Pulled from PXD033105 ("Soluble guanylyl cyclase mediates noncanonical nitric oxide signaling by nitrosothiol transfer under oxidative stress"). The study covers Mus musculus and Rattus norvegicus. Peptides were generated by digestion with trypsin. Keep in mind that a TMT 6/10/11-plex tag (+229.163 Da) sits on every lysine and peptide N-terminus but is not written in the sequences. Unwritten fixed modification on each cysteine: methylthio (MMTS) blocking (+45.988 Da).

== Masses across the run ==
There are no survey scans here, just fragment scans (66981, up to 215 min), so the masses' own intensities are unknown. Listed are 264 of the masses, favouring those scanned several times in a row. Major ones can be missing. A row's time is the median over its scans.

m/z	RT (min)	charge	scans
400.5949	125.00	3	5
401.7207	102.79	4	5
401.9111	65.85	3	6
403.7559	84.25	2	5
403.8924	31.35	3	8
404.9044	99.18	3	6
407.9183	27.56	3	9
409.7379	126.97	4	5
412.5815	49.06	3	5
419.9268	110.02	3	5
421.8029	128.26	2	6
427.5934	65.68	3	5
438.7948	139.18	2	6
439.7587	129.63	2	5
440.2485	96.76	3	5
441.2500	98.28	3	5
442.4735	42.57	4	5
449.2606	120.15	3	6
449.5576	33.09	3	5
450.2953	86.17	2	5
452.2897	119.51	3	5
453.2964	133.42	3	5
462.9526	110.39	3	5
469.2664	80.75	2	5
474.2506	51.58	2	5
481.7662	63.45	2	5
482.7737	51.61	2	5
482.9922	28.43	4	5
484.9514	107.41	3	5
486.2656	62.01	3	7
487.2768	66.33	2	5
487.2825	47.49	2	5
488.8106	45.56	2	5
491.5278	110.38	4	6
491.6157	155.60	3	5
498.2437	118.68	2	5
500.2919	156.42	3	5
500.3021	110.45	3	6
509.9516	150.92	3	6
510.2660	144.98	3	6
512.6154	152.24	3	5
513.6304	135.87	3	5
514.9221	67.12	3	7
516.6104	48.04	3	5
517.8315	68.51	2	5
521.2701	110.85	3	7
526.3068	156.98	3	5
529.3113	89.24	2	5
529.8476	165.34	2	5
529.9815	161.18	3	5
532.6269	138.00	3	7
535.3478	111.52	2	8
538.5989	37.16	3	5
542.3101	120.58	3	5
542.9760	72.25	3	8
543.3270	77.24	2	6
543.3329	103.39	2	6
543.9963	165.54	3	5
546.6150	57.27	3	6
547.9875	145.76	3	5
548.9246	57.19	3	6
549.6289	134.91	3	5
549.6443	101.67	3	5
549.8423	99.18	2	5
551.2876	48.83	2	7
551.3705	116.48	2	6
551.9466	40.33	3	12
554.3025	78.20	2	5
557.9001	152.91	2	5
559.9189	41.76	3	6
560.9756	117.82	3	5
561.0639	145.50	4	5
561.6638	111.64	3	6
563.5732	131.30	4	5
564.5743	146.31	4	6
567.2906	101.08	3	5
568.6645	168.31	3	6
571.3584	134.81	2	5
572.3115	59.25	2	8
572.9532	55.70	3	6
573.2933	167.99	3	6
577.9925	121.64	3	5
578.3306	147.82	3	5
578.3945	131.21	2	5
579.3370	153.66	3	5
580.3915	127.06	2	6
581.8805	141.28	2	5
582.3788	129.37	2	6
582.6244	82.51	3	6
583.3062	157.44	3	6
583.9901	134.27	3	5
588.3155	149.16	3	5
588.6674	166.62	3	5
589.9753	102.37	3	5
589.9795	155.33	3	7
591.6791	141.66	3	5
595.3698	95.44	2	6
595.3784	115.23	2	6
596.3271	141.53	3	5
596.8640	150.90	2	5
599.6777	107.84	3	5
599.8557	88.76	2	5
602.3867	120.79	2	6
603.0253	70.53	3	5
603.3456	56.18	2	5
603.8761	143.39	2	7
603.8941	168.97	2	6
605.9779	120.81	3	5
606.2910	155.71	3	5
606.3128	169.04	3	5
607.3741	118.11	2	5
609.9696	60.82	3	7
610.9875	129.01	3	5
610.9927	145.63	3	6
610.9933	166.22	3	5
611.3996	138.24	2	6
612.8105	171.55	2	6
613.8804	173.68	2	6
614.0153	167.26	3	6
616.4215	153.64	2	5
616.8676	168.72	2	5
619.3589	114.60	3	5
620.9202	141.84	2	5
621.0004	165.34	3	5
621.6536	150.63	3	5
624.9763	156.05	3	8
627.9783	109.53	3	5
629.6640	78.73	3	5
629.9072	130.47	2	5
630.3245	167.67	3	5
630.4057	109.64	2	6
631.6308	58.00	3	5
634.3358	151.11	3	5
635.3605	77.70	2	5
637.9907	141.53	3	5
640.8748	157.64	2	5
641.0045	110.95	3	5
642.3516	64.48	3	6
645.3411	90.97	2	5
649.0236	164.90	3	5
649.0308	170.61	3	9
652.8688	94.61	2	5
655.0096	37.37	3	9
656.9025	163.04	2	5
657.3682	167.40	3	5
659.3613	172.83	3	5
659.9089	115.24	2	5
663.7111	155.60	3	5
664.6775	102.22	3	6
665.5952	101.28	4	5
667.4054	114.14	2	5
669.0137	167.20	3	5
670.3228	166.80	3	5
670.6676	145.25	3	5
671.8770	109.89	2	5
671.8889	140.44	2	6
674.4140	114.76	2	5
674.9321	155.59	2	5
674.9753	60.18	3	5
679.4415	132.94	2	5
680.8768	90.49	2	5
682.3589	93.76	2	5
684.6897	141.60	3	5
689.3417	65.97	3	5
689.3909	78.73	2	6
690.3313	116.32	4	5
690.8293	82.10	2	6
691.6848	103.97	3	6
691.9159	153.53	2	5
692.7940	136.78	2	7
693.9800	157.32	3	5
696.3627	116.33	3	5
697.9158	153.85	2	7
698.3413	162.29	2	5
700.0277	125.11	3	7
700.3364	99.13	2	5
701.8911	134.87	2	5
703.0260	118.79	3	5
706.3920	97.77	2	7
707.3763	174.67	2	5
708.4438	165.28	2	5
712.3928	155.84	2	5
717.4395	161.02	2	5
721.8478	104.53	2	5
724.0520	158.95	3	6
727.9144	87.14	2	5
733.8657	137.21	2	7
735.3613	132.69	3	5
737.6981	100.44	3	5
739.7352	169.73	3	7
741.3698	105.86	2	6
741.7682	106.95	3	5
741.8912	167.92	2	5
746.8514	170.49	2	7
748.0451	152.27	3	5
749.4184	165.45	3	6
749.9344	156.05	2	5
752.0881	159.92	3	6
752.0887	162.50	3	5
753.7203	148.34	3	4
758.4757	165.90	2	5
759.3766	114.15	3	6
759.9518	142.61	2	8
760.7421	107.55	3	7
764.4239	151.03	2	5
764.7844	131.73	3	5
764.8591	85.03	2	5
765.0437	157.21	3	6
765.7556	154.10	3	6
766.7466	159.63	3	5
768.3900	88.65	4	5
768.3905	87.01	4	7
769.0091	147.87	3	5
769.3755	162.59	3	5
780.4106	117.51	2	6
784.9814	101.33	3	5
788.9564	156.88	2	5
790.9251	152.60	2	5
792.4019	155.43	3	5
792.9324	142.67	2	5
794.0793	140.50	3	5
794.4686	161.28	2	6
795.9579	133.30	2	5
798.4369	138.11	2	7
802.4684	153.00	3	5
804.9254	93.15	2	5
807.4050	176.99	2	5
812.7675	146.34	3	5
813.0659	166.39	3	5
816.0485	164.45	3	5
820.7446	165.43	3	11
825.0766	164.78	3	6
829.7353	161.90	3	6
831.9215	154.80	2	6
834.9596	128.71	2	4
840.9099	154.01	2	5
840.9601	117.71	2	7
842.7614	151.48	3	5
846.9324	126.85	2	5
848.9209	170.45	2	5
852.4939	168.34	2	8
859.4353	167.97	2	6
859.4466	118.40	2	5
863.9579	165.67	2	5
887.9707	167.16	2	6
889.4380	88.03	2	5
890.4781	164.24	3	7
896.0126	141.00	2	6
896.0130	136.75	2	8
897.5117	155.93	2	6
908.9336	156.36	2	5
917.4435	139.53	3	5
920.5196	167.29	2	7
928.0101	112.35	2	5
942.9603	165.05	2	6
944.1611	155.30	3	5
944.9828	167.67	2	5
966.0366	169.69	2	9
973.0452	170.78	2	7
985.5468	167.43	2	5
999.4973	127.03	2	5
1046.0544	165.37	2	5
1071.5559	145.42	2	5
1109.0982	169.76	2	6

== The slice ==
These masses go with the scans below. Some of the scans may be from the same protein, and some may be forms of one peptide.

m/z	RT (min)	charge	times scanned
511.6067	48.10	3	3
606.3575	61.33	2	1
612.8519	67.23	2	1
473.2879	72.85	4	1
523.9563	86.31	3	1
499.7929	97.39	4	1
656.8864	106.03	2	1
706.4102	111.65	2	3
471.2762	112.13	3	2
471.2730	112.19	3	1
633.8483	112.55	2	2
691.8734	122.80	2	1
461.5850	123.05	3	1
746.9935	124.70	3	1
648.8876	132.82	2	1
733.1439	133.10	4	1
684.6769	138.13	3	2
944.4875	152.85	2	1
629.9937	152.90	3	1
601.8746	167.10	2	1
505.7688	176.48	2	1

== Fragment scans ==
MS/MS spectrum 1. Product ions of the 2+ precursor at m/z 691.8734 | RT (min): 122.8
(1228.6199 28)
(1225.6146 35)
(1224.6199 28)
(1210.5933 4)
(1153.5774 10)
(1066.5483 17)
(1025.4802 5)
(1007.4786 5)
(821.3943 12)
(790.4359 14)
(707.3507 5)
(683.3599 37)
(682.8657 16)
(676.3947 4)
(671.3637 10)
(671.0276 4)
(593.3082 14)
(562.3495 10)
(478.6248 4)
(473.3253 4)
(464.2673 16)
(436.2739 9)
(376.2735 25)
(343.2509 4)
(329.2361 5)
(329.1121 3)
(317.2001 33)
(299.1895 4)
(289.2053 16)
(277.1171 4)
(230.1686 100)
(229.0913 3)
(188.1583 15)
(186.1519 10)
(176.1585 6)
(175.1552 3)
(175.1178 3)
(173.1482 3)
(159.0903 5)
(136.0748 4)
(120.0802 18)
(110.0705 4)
Interpretation: SFENNWK
Estimated probability: 99%
Protein: ATP-dependent 6-phosphofructokinase, liver type (Pfkl, P30835, Rattus norvegicus)
Labelled peaks: imm F (120.0802); imm W (159.0903); int(NN) (229.0913); whole tag (230.1686); int(FE) (277.1171); a1 (289.2053); b1 (317.2001); y1 (376.2735); a2 (436.2739); b2 (464.2673); y2 (562.3495); b3 (593.3082); y3 (676.3947); parent-H2O^2 (682.8657); parent-NH3^2 (683.3599); b4 (707.3507); y4 (790.4359); b5 (821.3943); b6 (1007.4786); y6 (1066.5483)

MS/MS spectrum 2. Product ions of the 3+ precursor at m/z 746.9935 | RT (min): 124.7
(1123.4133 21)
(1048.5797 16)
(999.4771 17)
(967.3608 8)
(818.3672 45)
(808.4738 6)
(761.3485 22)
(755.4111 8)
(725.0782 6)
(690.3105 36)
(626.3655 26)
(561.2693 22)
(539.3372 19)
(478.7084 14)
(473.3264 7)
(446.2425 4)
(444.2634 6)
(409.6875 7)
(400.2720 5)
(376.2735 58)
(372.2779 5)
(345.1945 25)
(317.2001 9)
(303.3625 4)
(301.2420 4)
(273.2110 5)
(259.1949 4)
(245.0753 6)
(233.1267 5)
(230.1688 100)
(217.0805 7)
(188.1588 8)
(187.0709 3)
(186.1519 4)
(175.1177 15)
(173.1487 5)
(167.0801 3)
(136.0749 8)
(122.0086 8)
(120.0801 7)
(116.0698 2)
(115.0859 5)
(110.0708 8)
Interpretation: SEDEAGCSSVDEESYK
Estimated probability: 99%
Protein: Arginine/serine-rich coiled-coil protein 2 (Rsrc2, Q5PQR4, Rattus norvegicus)
Labelled peaks: imm Y (136.0749); int(ES) (217.0805); whole tag (230.1688); int(ED) (245.0753); b1 (317.2001); y1 (376.2735); b2 (446.2425); y2 (539.3372); b3 (561.2693); y3 (626.3655); b4 (690.3105); y4 (755.4111); b5 (761.3485); b6 (818.3672); b7 (967.3608); y6 (999.4771); b9-H2O (1123.4133)

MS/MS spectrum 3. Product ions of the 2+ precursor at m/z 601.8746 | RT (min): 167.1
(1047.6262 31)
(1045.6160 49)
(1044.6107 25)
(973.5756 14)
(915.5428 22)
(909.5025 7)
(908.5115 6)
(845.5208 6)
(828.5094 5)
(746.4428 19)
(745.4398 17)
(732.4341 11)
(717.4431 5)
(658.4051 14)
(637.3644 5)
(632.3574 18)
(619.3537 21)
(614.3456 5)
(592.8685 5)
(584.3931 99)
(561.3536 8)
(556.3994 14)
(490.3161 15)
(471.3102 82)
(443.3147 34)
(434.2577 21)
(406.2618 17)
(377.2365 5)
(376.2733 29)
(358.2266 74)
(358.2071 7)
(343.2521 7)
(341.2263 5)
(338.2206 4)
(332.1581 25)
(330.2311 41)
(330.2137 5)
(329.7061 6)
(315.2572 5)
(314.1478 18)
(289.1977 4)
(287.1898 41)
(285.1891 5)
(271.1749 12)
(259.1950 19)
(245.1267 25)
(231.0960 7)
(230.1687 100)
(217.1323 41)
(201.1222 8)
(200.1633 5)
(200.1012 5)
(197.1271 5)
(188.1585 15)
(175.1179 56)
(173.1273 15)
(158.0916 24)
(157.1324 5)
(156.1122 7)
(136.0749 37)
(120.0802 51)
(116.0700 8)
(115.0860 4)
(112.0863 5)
Interpretation: GALLPFSLR
Estimated probability: 99%
Protein: Exocyst complex component 2 (Exoc2, O54921, Rattus norvegicus)
Labelled peaks: imm R-NH3 (112.0863); imm F (120.0802); y1-NH3 (158.0916); int(SL-CO) (173.1273); y1 (175.1179); int(SL) (201.1222); int(PF-CO) (217.1323); whole tag (230.1687); int(PF) (245.1267); a1 (259.1950); y2-NH3 (271.1749); b1 (287.1898); int(PFS-H2O) (314.1478); a2 (330.2311); int(PFS) (332.1581); y3-NH3 (358.2071); b2 (358.2266); a3 (443.3147); b3 (471.3102); a4 (556.3994); b4 (584.3931); parent-H2O^2 (592.8685); y5 (619.3537); y6 (732.4341); b6 (828.5094); y7 (845.5208); b7 (915.5428)
Further peaks fit a co-eluting peptide: GFPTIYFSPANK, charge 3, m/z 600.67; its peaks: y1 (376.2733); b2 (434.2577); y2 (490.3161); y3 (561.3536); b4 (632.3574); y4 (658.4051); b5 (745.4398)

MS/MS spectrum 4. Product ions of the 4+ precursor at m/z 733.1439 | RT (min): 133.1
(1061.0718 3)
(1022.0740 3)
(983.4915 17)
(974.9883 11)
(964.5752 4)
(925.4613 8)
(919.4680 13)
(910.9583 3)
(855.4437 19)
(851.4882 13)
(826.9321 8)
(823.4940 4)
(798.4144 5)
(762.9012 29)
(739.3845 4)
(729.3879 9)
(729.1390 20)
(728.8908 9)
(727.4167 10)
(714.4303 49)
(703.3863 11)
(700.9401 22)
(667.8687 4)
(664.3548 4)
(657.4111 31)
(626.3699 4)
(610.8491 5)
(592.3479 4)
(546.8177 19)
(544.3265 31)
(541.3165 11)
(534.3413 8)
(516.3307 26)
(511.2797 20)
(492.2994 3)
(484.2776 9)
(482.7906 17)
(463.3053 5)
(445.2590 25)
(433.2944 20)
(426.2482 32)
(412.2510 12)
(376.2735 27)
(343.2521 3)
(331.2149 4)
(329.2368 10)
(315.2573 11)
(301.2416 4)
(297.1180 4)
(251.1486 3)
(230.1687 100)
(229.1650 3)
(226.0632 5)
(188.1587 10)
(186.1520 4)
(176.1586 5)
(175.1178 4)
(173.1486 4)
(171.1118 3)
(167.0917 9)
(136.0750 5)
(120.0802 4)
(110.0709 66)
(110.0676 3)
Interpretation: TNVLGHLQQGGAPTPFDRNYGTK
Estimated probability: 99%
Protein: ATP-dependent 6-phosphofructokinase, liver type (Pfkl, P30835, Rattus norvegicus)
Labelled peaks: imm H (110.0709); imm F (120.0802); imm Y (136.0750); int(LG) (171.1118); whole tag (230.1687); int(HL) (251.1486); b1 (331.2149); y1 (376.2735); b6^2 (426.2482); b2 (445.2590); b7^2 (482.7906); y6^2 (484.2776); a3 (516.3307); y3 (534.3413); b3 (544.3265); b8^2 (546.8177); b9^2 (610.8491); b4 (657.4111); b11^2 (667.8687); b12^2 (703.3863); b5 (714.4303); parent-NH3^4 (728.8908); parent-NH3^4 isotope (729.1390); parent-NH3^4 2nd isotope (729.3879); y18^3 (739.3845); y11^2 (762.9012); y12^2 (798.4144); a6 (823.4940); y13^2 (826.9321); b6 (851.4882); y14^2 (855.4437); y15-NH3^2 (910.9583); y15^2 (919.4680); b7 (964.5752); y16-NH3^2 (974.9883); y16^2 (983.4915)

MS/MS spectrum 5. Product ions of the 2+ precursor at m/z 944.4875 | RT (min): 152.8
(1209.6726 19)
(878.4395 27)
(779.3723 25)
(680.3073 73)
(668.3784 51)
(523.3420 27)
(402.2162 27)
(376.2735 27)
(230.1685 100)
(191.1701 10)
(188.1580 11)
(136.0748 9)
Interpretation: GDYDVVINDYEK
Estimated probability: 99%
Protein: Exocyst complex component 2 (Exoc2, O54921, Rattus norvegicus)
Labelled peaks: imm Y (136.0748); whole tag (230.1685); y1 (376.2735); b2 (402.2162); y3 (668.3784); b4 (680.3073); b5 (779.3723); b6 (878.4395)

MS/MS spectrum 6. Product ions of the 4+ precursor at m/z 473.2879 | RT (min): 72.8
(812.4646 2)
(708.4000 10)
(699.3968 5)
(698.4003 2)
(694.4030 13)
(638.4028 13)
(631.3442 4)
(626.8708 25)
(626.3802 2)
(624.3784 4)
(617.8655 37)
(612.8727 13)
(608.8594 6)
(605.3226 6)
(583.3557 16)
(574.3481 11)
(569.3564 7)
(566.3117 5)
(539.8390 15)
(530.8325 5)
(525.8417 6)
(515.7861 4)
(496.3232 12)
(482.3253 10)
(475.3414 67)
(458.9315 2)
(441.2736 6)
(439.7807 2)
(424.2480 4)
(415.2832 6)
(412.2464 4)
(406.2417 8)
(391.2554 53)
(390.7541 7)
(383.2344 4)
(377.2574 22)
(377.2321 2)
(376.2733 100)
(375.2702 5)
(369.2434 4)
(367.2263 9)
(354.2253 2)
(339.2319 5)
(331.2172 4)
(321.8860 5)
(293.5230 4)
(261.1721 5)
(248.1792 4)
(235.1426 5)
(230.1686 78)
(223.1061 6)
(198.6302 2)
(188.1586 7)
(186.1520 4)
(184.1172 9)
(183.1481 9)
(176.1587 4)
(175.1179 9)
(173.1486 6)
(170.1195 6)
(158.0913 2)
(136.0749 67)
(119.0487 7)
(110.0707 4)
Interpretation: HGKPISSSYVK
Estimated probability: 99%
Protein: ATP-dependent 6-phosphofructokinase, liver type (Pfkl, P30835, Rattus norvegicus)
Labelled peaks: imm H (110.0707); imm Y (136.0749); b1^2 (184.1172); whole tag (230.1686); b3^3 (261.1721); b4^3 (293.5230); b5^3 (331.2172); a1 (339.2319); b1 (367.2263); y1 (376.2733); b3^2 (391.2554); b2-H2O (406.2417); int(GK) (415.2832); b2 (424.2480); b4^2 (439.7807); y2 (475.3414); b5^2 (496.3232); b6-H2O^2 (530.8325); b6^2 (539.8390); b7-H2O^2 (574.3481); b7^2 (583.3557); b8-H2O^2 (617.8655); b8^2 (626.8708); y3 (638.4028); b9-H2O^2 (699.3968); b9^2 (708.4000); y5 (812.4646)

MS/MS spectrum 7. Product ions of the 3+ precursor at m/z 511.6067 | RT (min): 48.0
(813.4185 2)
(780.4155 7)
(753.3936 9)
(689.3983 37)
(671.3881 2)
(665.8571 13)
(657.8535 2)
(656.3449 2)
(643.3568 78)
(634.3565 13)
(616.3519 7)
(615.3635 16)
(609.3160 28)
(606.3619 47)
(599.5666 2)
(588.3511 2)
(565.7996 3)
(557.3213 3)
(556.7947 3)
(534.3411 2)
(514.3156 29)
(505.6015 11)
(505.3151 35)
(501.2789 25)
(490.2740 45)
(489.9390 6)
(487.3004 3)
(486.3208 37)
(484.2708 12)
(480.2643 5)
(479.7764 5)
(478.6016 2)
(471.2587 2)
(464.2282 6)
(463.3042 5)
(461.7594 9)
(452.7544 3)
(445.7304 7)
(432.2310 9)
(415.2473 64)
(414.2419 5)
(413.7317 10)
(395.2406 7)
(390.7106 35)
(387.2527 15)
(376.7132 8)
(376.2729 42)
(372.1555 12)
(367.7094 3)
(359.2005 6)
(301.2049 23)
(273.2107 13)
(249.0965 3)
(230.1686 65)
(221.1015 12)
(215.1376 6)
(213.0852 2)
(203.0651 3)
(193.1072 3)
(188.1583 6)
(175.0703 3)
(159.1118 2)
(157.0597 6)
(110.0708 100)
Interpretation: ANVEHM(+15.99)TEK
Estimated probability: 99%
Protein: ATP-dependent 6-phosphofructokinase, liver type (Pfkl, P30835, Rattus norvegicus)
Labelled peaks: imm H (110.0708); whole tag (230.1686); a1 (273.2107); b1 (301.2049); y1 (376.2729); a2 (387.2527); b5^2 (390.7106); y5-CH4SO^2 (413.7317); b2 (415.2473); y5^2 (445.7304); b6^2 (464.2282); a3 (486.3208); y2-H2O (487.3004); parent-CH4SO^3 (490.2740); y2 (505.3151); parent-H2O^3 (505.6015); b3 (514.3156); y3-H2O (588.3511); y3 (606.3619); a4 (615.3635); b4 (643.3568); y4-CH4SO (689.3983); y4 (753.3936); b5 (780.4155)

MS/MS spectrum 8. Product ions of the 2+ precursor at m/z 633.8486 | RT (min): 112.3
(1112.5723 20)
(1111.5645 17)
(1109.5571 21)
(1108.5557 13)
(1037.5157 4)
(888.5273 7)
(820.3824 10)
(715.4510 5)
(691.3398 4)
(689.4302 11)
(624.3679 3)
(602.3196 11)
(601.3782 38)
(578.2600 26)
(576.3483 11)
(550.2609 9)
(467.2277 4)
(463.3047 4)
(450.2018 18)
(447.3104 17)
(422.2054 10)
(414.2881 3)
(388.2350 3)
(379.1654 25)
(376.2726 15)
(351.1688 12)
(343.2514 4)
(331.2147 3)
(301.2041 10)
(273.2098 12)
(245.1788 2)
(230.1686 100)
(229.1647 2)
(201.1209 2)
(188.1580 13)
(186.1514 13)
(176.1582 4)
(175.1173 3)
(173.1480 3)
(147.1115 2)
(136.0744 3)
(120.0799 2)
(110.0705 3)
Interpretation: CAQIEAK
Estimated probability: 99%
Protein: Nucleosome assembly protein 1-like 1 (Nap1l1, Q9Z2G8, Rattus norvegicus)
Labelled peaks: whole tag (230.1686); a1 (351.1688); y1 (376.2726); b1 (379.1654); a2 (422.2054); y2 (447.3104); b2 (450.2018); a3 (550.2609); y3 (576.3483); b3 (578.2600); y4 (689.4302); b4 (691.3398); b5 (820.3824); y6 (888.5273)

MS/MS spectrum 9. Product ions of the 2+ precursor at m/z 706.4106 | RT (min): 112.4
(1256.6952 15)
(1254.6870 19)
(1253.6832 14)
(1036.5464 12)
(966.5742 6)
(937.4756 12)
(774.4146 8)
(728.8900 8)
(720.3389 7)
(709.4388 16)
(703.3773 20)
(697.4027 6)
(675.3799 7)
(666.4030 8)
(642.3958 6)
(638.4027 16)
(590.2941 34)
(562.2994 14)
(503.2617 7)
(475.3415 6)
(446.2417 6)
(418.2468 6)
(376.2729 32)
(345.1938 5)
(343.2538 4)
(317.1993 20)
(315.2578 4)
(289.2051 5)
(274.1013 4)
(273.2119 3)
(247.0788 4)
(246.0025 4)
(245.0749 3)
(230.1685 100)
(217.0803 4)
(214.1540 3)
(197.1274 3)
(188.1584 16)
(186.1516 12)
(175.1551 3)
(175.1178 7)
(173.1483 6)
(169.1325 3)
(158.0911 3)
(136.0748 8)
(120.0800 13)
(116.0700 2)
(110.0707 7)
Interpretation: SEGSLAYVK
Estimated probability: 99%
Protein: Exocyst complex component 2 (Exoc2, O54921, Rattus norvegicus)
Labelled peaks: imm Y (136.0748); whole tag (230.1685); int(EGS) (274.1013); a1 (289.2051); b1 (317.1993); y1 (376.2729); a2 (418.2468); b2 (446.2417); y2 (475.3415); b3 (503.2617); a4 (562.2994); b4 (590.2941); y3 (638.4027); a5 (675.3799); parent-H2O^2 (697.4027); b5 (703.3773); y4 (709.4388); b6 (774.4146); b7 (937.4756); y7 (966.5742); b8 (1036.5464)

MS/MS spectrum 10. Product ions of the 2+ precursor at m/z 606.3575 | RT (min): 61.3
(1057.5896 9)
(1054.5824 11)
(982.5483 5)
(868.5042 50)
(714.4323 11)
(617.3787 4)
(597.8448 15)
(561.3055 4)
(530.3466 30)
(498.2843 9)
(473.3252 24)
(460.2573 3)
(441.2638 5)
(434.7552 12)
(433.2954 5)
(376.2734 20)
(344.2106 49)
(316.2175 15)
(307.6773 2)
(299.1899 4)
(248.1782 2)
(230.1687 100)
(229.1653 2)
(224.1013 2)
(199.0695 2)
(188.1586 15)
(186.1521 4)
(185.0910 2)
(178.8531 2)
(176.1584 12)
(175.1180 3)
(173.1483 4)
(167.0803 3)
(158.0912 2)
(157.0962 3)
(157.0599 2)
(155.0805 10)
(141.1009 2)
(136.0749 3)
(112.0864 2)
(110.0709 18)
Interpretation: NPGPSPGK
Estimated probability: 95%
Protein: Transcriptional regulator ATRX (Atrx, Q61687, Mus musculus)
Labelled peaks: int(PG) (155.0805); int(PS-CO) (157.0962); int(PS-H2O) (167.0803); int(PS) (185.0910); whole tag (230.1687); a1 (316.2175); b1 (344.2106); y1 (376.2734); y2 (433.2954); y7^2 (434.7552); b2 (441.2638); b3 (498.2843); y3 (530.3466); parent-NH3^2 (597.8448); y4 (617.3787); y5 (714.4323); y7 (868.5042)

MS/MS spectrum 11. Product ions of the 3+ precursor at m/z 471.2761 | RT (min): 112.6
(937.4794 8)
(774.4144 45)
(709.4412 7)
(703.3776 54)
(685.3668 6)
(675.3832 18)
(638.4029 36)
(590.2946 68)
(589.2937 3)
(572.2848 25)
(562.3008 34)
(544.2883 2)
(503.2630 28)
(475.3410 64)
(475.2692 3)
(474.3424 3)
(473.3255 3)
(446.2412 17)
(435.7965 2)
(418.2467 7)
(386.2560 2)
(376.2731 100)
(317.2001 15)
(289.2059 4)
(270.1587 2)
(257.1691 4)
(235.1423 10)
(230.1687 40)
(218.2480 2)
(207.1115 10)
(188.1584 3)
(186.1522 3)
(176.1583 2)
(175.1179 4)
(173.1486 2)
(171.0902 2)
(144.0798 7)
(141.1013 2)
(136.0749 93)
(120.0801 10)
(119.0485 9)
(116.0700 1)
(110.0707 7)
Same neutral mass as scan 9, at another charge and at about the same time. Recurring here: scan 9's b4, b5, b6, b7, y1, y2, y3 and y4.
Interpretation: SEGSLAYVK
Estimated probability: 99%
Protein: Exocyst complex component 2 (Exoc2, O54921, Rattus norvegicus)
Labelled peaks: imm Y (136.0749); whole tag (230.1687); a1 (289.2059); b1 (317.2001); y1 (376.2731); a2 (418.2467); b2 (446.2412); a3 (475.2692); y2 (475.3410); b3 (503.2630); a4 (562.3008); b4-H2O (572.2848); b4 (590.2946); y3 (638.4029); a5 (675.3832); b5-H2O (685.3668); b5 (703.3776); y4 (709.4412); b6 (774.4144); b7 (937.4794)

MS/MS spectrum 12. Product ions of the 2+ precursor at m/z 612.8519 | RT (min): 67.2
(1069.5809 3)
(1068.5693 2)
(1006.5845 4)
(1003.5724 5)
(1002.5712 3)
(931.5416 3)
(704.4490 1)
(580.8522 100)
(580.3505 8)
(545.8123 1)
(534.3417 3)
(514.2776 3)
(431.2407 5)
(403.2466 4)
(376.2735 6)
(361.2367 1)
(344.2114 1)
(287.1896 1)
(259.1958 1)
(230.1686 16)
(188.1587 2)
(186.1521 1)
Interpretation: GGSM(+15.99)LGTK
Estimated probability: 90%
Protein: ATP-dependent 6-phosphofructokinase, liver type (Pfkl, P30835, Rattus norvegicus)
Labelled peaks: whole tag (230.1686); a1 (259.1958); b1 (287.1896); b2 (344.2114); y1 (376.2735); a3 (403.2466); b3 (431.2407); b4-CH4SO (514.2776); y3 (534.3417); parent-CH4SO^2 (580.8522)

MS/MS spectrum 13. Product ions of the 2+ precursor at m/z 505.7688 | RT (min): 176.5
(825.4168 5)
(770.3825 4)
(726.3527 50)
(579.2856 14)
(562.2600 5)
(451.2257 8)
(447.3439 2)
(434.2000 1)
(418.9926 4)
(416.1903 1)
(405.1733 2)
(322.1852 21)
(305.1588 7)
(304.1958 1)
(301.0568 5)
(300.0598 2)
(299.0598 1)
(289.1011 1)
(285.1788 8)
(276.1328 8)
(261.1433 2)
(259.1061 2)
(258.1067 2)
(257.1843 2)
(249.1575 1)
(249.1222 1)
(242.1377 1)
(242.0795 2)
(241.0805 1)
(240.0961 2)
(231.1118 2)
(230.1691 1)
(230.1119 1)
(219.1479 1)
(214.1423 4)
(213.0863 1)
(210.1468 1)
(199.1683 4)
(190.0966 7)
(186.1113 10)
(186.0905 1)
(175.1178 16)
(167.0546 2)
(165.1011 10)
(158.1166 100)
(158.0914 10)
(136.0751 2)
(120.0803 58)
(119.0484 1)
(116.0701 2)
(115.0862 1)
Interpretation: not identified

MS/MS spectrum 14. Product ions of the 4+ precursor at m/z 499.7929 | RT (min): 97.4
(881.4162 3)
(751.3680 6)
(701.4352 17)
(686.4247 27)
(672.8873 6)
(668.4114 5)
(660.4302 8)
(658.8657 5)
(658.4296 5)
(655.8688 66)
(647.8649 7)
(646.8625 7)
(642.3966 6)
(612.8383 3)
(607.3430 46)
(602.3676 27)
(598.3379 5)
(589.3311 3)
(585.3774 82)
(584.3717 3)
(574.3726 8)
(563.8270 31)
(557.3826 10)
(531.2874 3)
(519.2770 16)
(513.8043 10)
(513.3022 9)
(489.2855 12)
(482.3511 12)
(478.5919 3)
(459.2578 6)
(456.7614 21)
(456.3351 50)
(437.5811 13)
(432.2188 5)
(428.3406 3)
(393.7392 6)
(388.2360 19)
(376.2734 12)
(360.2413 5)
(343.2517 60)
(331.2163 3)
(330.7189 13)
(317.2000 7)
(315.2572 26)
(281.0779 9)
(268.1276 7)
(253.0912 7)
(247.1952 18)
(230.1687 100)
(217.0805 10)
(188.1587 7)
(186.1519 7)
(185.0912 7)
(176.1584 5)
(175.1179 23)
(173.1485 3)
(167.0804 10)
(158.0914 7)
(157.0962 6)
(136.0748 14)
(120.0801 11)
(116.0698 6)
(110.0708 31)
Interpretation: LLETPSTLHDQKR
Estimated probability: 99%
Protein: Exocyst complex component 2 (Exoc2, O54921, Rattus norvegicus)
Labelled peaks: imm H (110.0708); int(PS-CO) (157.0962); y1-NH3 (158.0914); int(PS-H2O) (167.0804); y1 (175.1179); int(PS) (185.0912); whole tag (230.1687); int(HD) (253.0912); a1 (315.2572); y3^2 (330.7189); b1 (343.2517); y4^2 (388.2360); a2 (428.3406); y9^3 (437.5811); b2 (456.3351); y5^2 (456.7614); y6^2 (513.3022); y6^2 isotope (513.8043); a3 (557.3826); y7^2 (563.8270); b3 (585.3774); y8-H2O^2 (598.3379); y8^2 (607.3430); y9-H2O^2 (646.8625); y9^2 (655.8688); a4 (658.4296); y3 (660.4302); b4-H2O (668.4114); b4 (686.4247)

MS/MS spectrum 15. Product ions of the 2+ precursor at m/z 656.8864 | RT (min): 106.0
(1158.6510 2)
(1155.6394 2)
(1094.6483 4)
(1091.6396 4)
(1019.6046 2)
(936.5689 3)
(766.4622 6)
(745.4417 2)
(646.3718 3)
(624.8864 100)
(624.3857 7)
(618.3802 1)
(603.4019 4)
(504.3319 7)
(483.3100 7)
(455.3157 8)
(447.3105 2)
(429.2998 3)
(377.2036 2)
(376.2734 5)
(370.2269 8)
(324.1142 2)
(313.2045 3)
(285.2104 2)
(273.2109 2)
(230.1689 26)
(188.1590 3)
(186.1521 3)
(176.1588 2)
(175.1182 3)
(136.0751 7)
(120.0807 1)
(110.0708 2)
Interpretation: M(+15.99)GIYVGAK
Estimated probability: 90%
Protein: ATP-dependent 6-phosphofructokinase, liver type (Pfkl, P30835, Rattus norvegicus)
Labelled peaks: imm Y (136.0751); whole tag (230.1689); b2-CH4SO (370.2269); y1 (376.2734); b1 (377.2036); y2-H2O (429.2998); y2 (447.3105); b3-CH4SO (483.3100); y3 (504.3319); y4 (603.4019); parent-CH4SO^2 (624.8864); b4-CH4SO (646.3718); b5-CH4SO (745.4417); y5 (766.4622); y7 (936.5689)

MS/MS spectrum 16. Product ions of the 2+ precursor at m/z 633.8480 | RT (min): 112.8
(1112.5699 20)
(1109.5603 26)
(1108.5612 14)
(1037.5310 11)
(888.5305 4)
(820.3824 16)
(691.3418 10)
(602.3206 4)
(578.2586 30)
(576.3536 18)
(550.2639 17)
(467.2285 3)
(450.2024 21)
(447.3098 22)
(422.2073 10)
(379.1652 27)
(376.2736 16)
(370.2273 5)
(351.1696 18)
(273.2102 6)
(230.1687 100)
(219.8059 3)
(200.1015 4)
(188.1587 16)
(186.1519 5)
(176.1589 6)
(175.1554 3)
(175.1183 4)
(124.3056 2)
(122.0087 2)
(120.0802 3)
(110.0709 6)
Same precursor as scan 8. Shared peaks include scan 8's b2, b3, b4, b5, y1, y2, y3 and y6.
Interpretation: CAQIEAK
Estimated probability: 99%
Protein: Nucleosome assembly protein 1-like 1 (Nap1l1, Q9Z2G8, Rattus norvegicus)
Labelled peaks: int(AQ) (200.1015); whole tag (230.1687); a1 (351.1696); y1 (376.2736); b1 (379.1652); a2 (422.2073); y2 (447.3098); b2 (450.2024); a3 (550.2639); y3 (576.3536); b3 (578.2586); b4 (691.3418); b5 (820.3824); y6 (888.5305)

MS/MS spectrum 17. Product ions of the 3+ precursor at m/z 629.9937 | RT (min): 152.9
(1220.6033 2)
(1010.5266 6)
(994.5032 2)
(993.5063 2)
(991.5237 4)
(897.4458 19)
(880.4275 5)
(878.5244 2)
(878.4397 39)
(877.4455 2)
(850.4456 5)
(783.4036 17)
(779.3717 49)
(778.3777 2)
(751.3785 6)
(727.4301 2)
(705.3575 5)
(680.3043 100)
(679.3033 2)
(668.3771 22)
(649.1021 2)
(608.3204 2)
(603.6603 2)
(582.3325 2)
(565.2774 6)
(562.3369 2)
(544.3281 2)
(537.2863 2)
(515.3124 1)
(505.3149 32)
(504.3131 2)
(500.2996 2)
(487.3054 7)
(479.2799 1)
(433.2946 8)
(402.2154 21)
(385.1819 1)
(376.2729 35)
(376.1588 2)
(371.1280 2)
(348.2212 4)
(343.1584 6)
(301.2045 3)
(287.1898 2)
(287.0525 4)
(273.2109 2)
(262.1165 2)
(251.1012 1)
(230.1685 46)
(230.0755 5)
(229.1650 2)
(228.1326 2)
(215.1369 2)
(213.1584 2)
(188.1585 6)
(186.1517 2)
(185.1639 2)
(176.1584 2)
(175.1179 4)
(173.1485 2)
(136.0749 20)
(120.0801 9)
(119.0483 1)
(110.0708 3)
Same neutral mass as scan 5, in a different charge state and at about the same time. Recurring here: scan 5's b2, b4, b5, b6, y1 and y3.
Interpretation: GDYDVVINDYEK
Estimated probability: 99%
Protein: Exocyst complex component 2 (Exoc2, O54921, Rattus norvegicus)
Labelled peaks: imm Y (136.0749); int(VI-CO) (185.1639); int(VI) (213.1584); int(IN) (228.1326); int(ND) (230.0755); whole tag (230.1685); b1 (287.1898); int(IND) (343.1584); y1 (376.2729); b2 (402.2154); y2-H2O (487.3054); y2 (505.3149); a3 (537.2863); b3 (565.2774); y3 (668.3771); b4 (680.3043); a5 (751.3785); b5 (779.3717); y4 (783.4036); a6 (850.4456); b6 (878.4397); y5-NH3 (880.4275); y5 (897.4458); b7 (991.5237); y6-NH3 (993.5063); y6-NH3 isotope (994.5032); y6 (1010.5266)

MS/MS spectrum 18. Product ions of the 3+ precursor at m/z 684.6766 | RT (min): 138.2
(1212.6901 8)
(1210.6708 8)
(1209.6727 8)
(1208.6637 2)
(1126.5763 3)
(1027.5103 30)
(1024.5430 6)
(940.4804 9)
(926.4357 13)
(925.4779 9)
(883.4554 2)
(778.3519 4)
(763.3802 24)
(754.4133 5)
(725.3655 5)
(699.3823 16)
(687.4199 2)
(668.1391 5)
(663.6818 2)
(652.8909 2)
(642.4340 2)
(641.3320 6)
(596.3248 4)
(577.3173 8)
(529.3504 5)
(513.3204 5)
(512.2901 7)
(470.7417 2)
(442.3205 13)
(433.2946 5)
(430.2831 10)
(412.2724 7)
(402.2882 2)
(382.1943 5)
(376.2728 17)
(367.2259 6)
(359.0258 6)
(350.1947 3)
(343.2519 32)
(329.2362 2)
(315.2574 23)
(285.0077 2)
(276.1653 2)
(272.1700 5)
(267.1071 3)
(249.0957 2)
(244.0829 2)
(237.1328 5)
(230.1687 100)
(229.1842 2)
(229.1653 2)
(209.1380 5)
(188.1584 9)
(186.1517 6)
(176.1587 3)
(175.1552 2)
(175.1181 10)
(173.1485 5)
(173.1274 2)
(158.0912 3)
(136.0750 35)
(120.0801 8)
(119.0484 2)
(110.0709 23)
Interpretation: ISM(+15.99)ADYVSGELEHVTR
Estimated probability: 99%
Protein: ATP-dependent 6-phosphofructokinase, liver type (Pfkl, P30835, Rattus norvegicus)
Labelled peaks: imm H (110.0709); imm Y (136.0750); y1-NH3 (158.0912); y1 (175.1181); int(HV-CO) (209.1380); whole tag (230.1687); int(HV) (237.1328); int(EH-H2O) (249.0957); int(EH) (267.1071); y2 (276.1653); a1 (315.2574); b1 (343.2519); a2 (402.2882); b2-H2O (412.2724); b2 (430.2831); y8^2 (470.7417); y4 (512.2901); b3-CH4SO (513.3204); b3 (577.3173); y5 (641.3320); b5-CH4SO (699.3823); y6 (754.4133); b5 (763.3802); y7 (883.4554); b6 (926.4357); y8 (940.4804); y9 (1027.5103); y10 (1126.5763)

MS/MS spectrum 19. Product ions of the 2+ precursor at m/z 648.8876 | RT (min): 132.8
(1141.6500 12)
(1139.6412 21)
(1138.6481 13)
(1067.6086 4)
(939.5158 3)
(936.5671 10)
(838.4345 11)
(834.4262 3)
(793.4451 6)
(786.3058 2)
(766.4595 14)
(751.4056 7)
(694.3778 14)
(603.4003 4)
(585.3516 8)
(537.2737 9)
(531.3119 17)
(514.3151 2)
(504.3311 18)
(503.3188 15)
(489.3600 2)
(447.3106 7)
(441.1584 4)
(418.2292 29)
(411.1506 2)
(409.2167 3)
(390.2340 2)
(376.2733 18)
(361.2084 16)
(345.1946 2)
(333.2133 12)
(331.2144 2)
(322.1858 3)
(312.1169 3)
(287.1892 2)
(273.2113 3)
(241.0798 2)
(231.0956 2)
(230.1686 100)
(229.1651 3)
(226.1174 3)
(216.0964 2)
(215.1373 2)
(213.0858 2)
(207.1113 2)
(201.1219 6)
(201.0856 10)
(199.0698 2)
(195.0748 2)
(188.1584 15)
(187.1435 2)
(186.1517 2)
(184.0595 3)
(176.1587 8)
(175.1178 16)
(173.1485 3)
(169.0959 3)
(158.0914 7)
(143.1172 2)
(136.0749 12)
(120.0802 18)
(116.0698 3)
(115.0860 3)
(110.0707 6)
Against scan 15, the neutral mass is about 16.00 Da lighter. Shared peaks include scan 15's y1, y2, y3, y4, y5 and y7. Moved by the same mass: scan 15's b1 to 361.2084.
Interpretation: MGIYVGAK
Estimated probability: 99%
Protein: ATP-dependent 6-phosphofructokinase, liver type (Pfkl, P30835, Rattus norvegicus)
Labelled peaks: imm Y (136.0749); whole tag (230.1686); a1 (333.2133); b1 (361.2084); y1 (376.2733); a2 (390.2340); b2 (418.2292); y2 (447.3106); a3 (503.3188); y3 (504.3311); b3 (531.3119); y4 (603.4003); b4 (694.3778); y5 (766.4595); b5 (793.4451); y7 (936.5671)

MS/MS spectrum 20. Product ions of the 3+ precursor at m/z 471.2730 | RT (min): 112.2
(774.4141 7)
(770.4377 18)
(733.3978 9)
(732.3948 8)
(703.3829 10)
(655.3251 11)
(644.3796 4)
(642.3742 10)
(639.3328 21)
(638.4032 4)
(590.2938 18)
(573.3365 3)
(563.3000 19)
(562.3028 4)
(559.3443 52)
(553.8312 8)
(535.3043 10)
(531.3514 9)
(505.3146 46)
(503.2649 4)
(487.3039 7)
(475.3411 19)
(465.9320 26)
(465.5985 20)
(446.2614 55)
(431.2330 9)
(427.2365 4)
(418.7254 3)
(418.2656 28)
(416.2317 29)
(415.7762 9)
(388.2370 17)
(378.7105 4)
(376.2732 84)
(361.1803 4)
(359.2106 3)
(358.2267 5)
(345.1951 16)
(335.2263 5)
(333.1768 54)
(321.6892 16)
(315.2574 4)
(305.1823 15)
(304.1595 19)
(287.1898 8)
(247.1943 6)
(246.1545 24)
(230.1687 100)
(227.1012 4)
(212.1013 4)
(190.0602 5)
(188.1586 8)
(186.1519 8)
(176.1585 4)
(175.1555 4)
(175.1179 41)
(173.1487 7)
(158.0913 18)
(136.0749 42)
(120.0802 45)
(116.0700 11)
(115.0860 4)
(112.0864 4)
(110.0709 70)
Same precursor as scan 11 and at about the same time. Shared peaks include that scan's b3, b4, b5, b6, y1, y2 and y3.
Interpretation: SEGSLAYVK
Estimated probability: 90%
Protein: Exocyst complex component 2 (Exoc2, O54921, Rattus norvegicus)
Labelled peaks: imm Y (136.0749); whole tag (230.1687); y1 (376.2732); parent-NH3^3 (465.5985); parent-NH3^3 isotope (465.9320); y2 (475.3411); b3 (503.2649); a4 (562.3028); b4 (590.2938); y3 (638.4032); b5 (703.3829); b6 (774.4141)

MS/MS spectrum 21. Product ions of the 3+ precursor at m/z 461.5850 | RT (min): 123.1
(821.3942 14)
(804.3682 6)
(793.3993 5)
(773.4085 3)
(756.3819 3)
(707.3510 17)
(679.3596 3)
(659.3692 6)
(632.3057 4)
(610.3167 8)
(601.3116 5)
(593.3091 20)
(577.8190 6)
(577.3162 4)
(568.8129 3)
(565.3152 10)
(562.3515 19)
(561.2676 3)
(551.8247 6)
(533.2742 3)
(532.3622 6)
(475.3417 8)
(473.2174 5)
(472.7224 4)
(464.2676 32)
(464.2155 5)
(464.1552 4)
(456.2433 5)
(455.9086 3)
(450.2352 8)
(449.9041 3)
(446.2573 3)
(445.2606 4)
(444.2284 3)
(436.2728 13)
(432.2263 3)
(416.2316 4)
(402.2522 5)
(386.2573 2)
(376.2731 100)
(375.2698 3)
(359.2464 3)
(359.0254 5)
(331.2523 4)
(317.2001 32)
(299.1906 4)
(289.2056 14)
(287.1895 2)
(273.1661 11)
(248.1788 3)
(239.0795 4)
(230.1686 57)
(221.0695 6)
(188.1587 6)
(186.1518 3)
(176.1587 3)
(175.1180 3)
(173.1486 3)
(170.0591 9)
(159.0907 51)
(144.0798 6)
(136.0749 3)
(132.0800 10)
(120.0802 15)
The same neutral mass as scan 1, at another charge and at about the same time. Recurring here: scan 1's b1, b2, b3, b4, b5, y1 and y2.
Interpretation: SFENNWK
Estimated probability: 99%
Protein: ATP-dependent 6-phosphofructokinase, liver type (Pfkl, P30835, Rattus norvegicus)
Labelled peaks: imm F (120.0802); imm W (159.0907); whole tag (230.1686); y2-NH3^2 (273.1661); a1 (289.2056); b1 (317.2001); y1-NH3 (359.2464); y1 (376.2731); a2 (436.2728); b2-H2O (446.2573); parent-NH3^3 (455.9086); parent-NH3^3 isotope (456.2433); b2 (464.2676); y2 (562.3515); a3 (565.3152); b3 (593.3091); y3-NH3 (659.3692); a4 (679.3596); b4 (707.3510); y4-NH3 (773.4085); a5 (793.3993); b5-NH3 (804.3682); b5 (821.3942)

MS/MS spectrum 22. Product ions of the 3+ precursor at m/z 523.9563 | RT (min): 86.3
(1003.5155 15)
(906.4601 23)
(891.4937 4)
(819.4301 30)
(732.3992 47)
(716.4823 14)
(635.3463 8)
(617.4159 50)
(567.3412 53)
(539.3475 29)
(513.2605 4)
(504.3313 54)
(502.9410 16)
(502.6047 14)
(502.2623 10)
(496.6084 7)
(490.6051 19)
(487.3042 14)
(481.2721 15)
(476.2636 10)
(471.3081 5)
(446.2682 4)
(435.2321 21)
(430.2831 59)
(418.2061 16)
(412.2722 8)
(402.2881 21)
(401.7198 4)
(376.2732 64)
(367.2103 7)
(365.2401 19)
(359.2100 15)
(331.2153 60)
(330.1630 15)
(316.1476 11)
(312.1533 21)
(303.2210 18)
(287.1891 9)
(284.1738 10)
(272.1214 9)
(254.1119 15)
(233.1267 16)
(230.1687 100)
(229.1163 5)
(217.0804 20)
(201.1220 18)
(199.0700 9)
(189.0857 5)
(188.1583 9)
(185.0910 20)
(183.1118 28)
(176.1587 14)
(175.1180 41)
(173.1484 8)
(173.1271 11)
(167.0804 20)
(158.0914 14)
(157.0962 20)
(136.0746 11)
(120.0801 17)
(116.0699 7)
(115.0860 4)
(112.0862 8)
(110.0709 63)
Interpretation: TVHPSSPSIPYR
Estimated probability: 99%
Protein: Histone deacetylase 7 (Hdac7, Q99P96, Rattus norvegicus)
Labelled peaks: imm H (110.0709); imm R-NH3 (112.0862); imm Y (136.0746); int(PS-CO) (157.0962); y1-NH3 (158.0914); int(PS-H2O) (167.0804); int(SI-CO) (173.1271); y1 (175.1180); int(SI-H2O) (183.1118); int(PS) (185.0910); int(SI) (201.1220); whole tag (230.1687); int(PSS-H2O) (254.1119); int(PSS) (272.1214); b3^2 (284.1738); a1 (303.2210); b1 (331.2153); b5-H2O^2 (367.2103); a2 (402.2881); b2-H2O (412.2722); y3-NH3 (418.2061); b2 (430.2831); y3 (435.2321); y9^2 (502.2623); a3 (539.3475); b3 (567.3412); y5 (635.3463); y6 (732.3992); y7 (819.4301); y8 (906.4601); y9 (1003.5155)

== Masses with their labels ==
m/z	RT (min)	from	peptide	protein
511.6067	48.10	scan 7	ANVEHM(+15.99)TEK	Pfkl
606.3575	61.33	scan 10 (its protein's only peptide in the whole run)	NPGPSPGK	Atrx (rests on one peptide)
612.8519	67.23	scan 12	GGSM(+15.99)LGTK	Pfkl
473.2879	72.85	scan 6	HGKPISSSYVK	Pfkl
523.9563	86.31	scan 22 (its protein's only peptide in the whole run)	TVHPSSPSIPYR	Hdac7 (rests on one peptide)
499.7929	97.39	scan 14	LLETPSTLHDQKR	Exoc2
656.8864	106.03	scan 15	M(+15.99)GIYVGAK	Pfkl
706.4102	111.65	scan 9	SEGSLAYVK	Exoc2
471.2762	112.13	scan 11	SEGSLAYVK	Exoc2
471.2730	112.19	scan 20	SEGSLAYVK	Exoc2
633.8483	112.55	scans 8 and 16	CAQIEAK	Nap1l1
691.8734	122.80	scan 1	SFENNWK	Pfkl
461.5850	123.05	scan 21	SFENNWK	Pfkl
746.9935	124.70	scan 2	SEDEAGCSSVDEESYK	Rsrc2
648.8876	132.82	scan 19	MGIYVGAK	Pfkl
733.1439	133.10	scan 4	TNVLGHLQQGGAPTPFDRNYGTK	Pfkl
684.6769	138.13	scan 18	ISM(+15.99)ADYVSGELEHVTR	Pfkl
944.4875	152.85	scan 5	GDYDVVINDYEK	Exoc2
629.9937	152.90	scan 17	GDYDVVINDYEK	Exoc2
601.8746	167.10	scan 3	GALLPFSLR	Exoc2
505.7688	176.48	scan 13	unknown	-

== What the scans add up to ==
- Scans 1, 4, 6, 7, 12, 15, 18, 19 and 21: 7 peptides of ATP-dependent 6-phosphofructokinase, liver type (Pfkl, P30835, Rattus norvegicus). These scans cover residues 40-47, 270-280, 377-383, 462-469, 606-614, 655-677 and 756-771 of its 780 residues.
- Scans 3, 5, 9, 11, 14, 17 and 20: 4 peptides of Exocyst complex component 2 (Exoc2, O54921, Rattus norvegicus). These scans cover residues 198-206, 297-308, 343-355 and 519-527 of its 924 residues.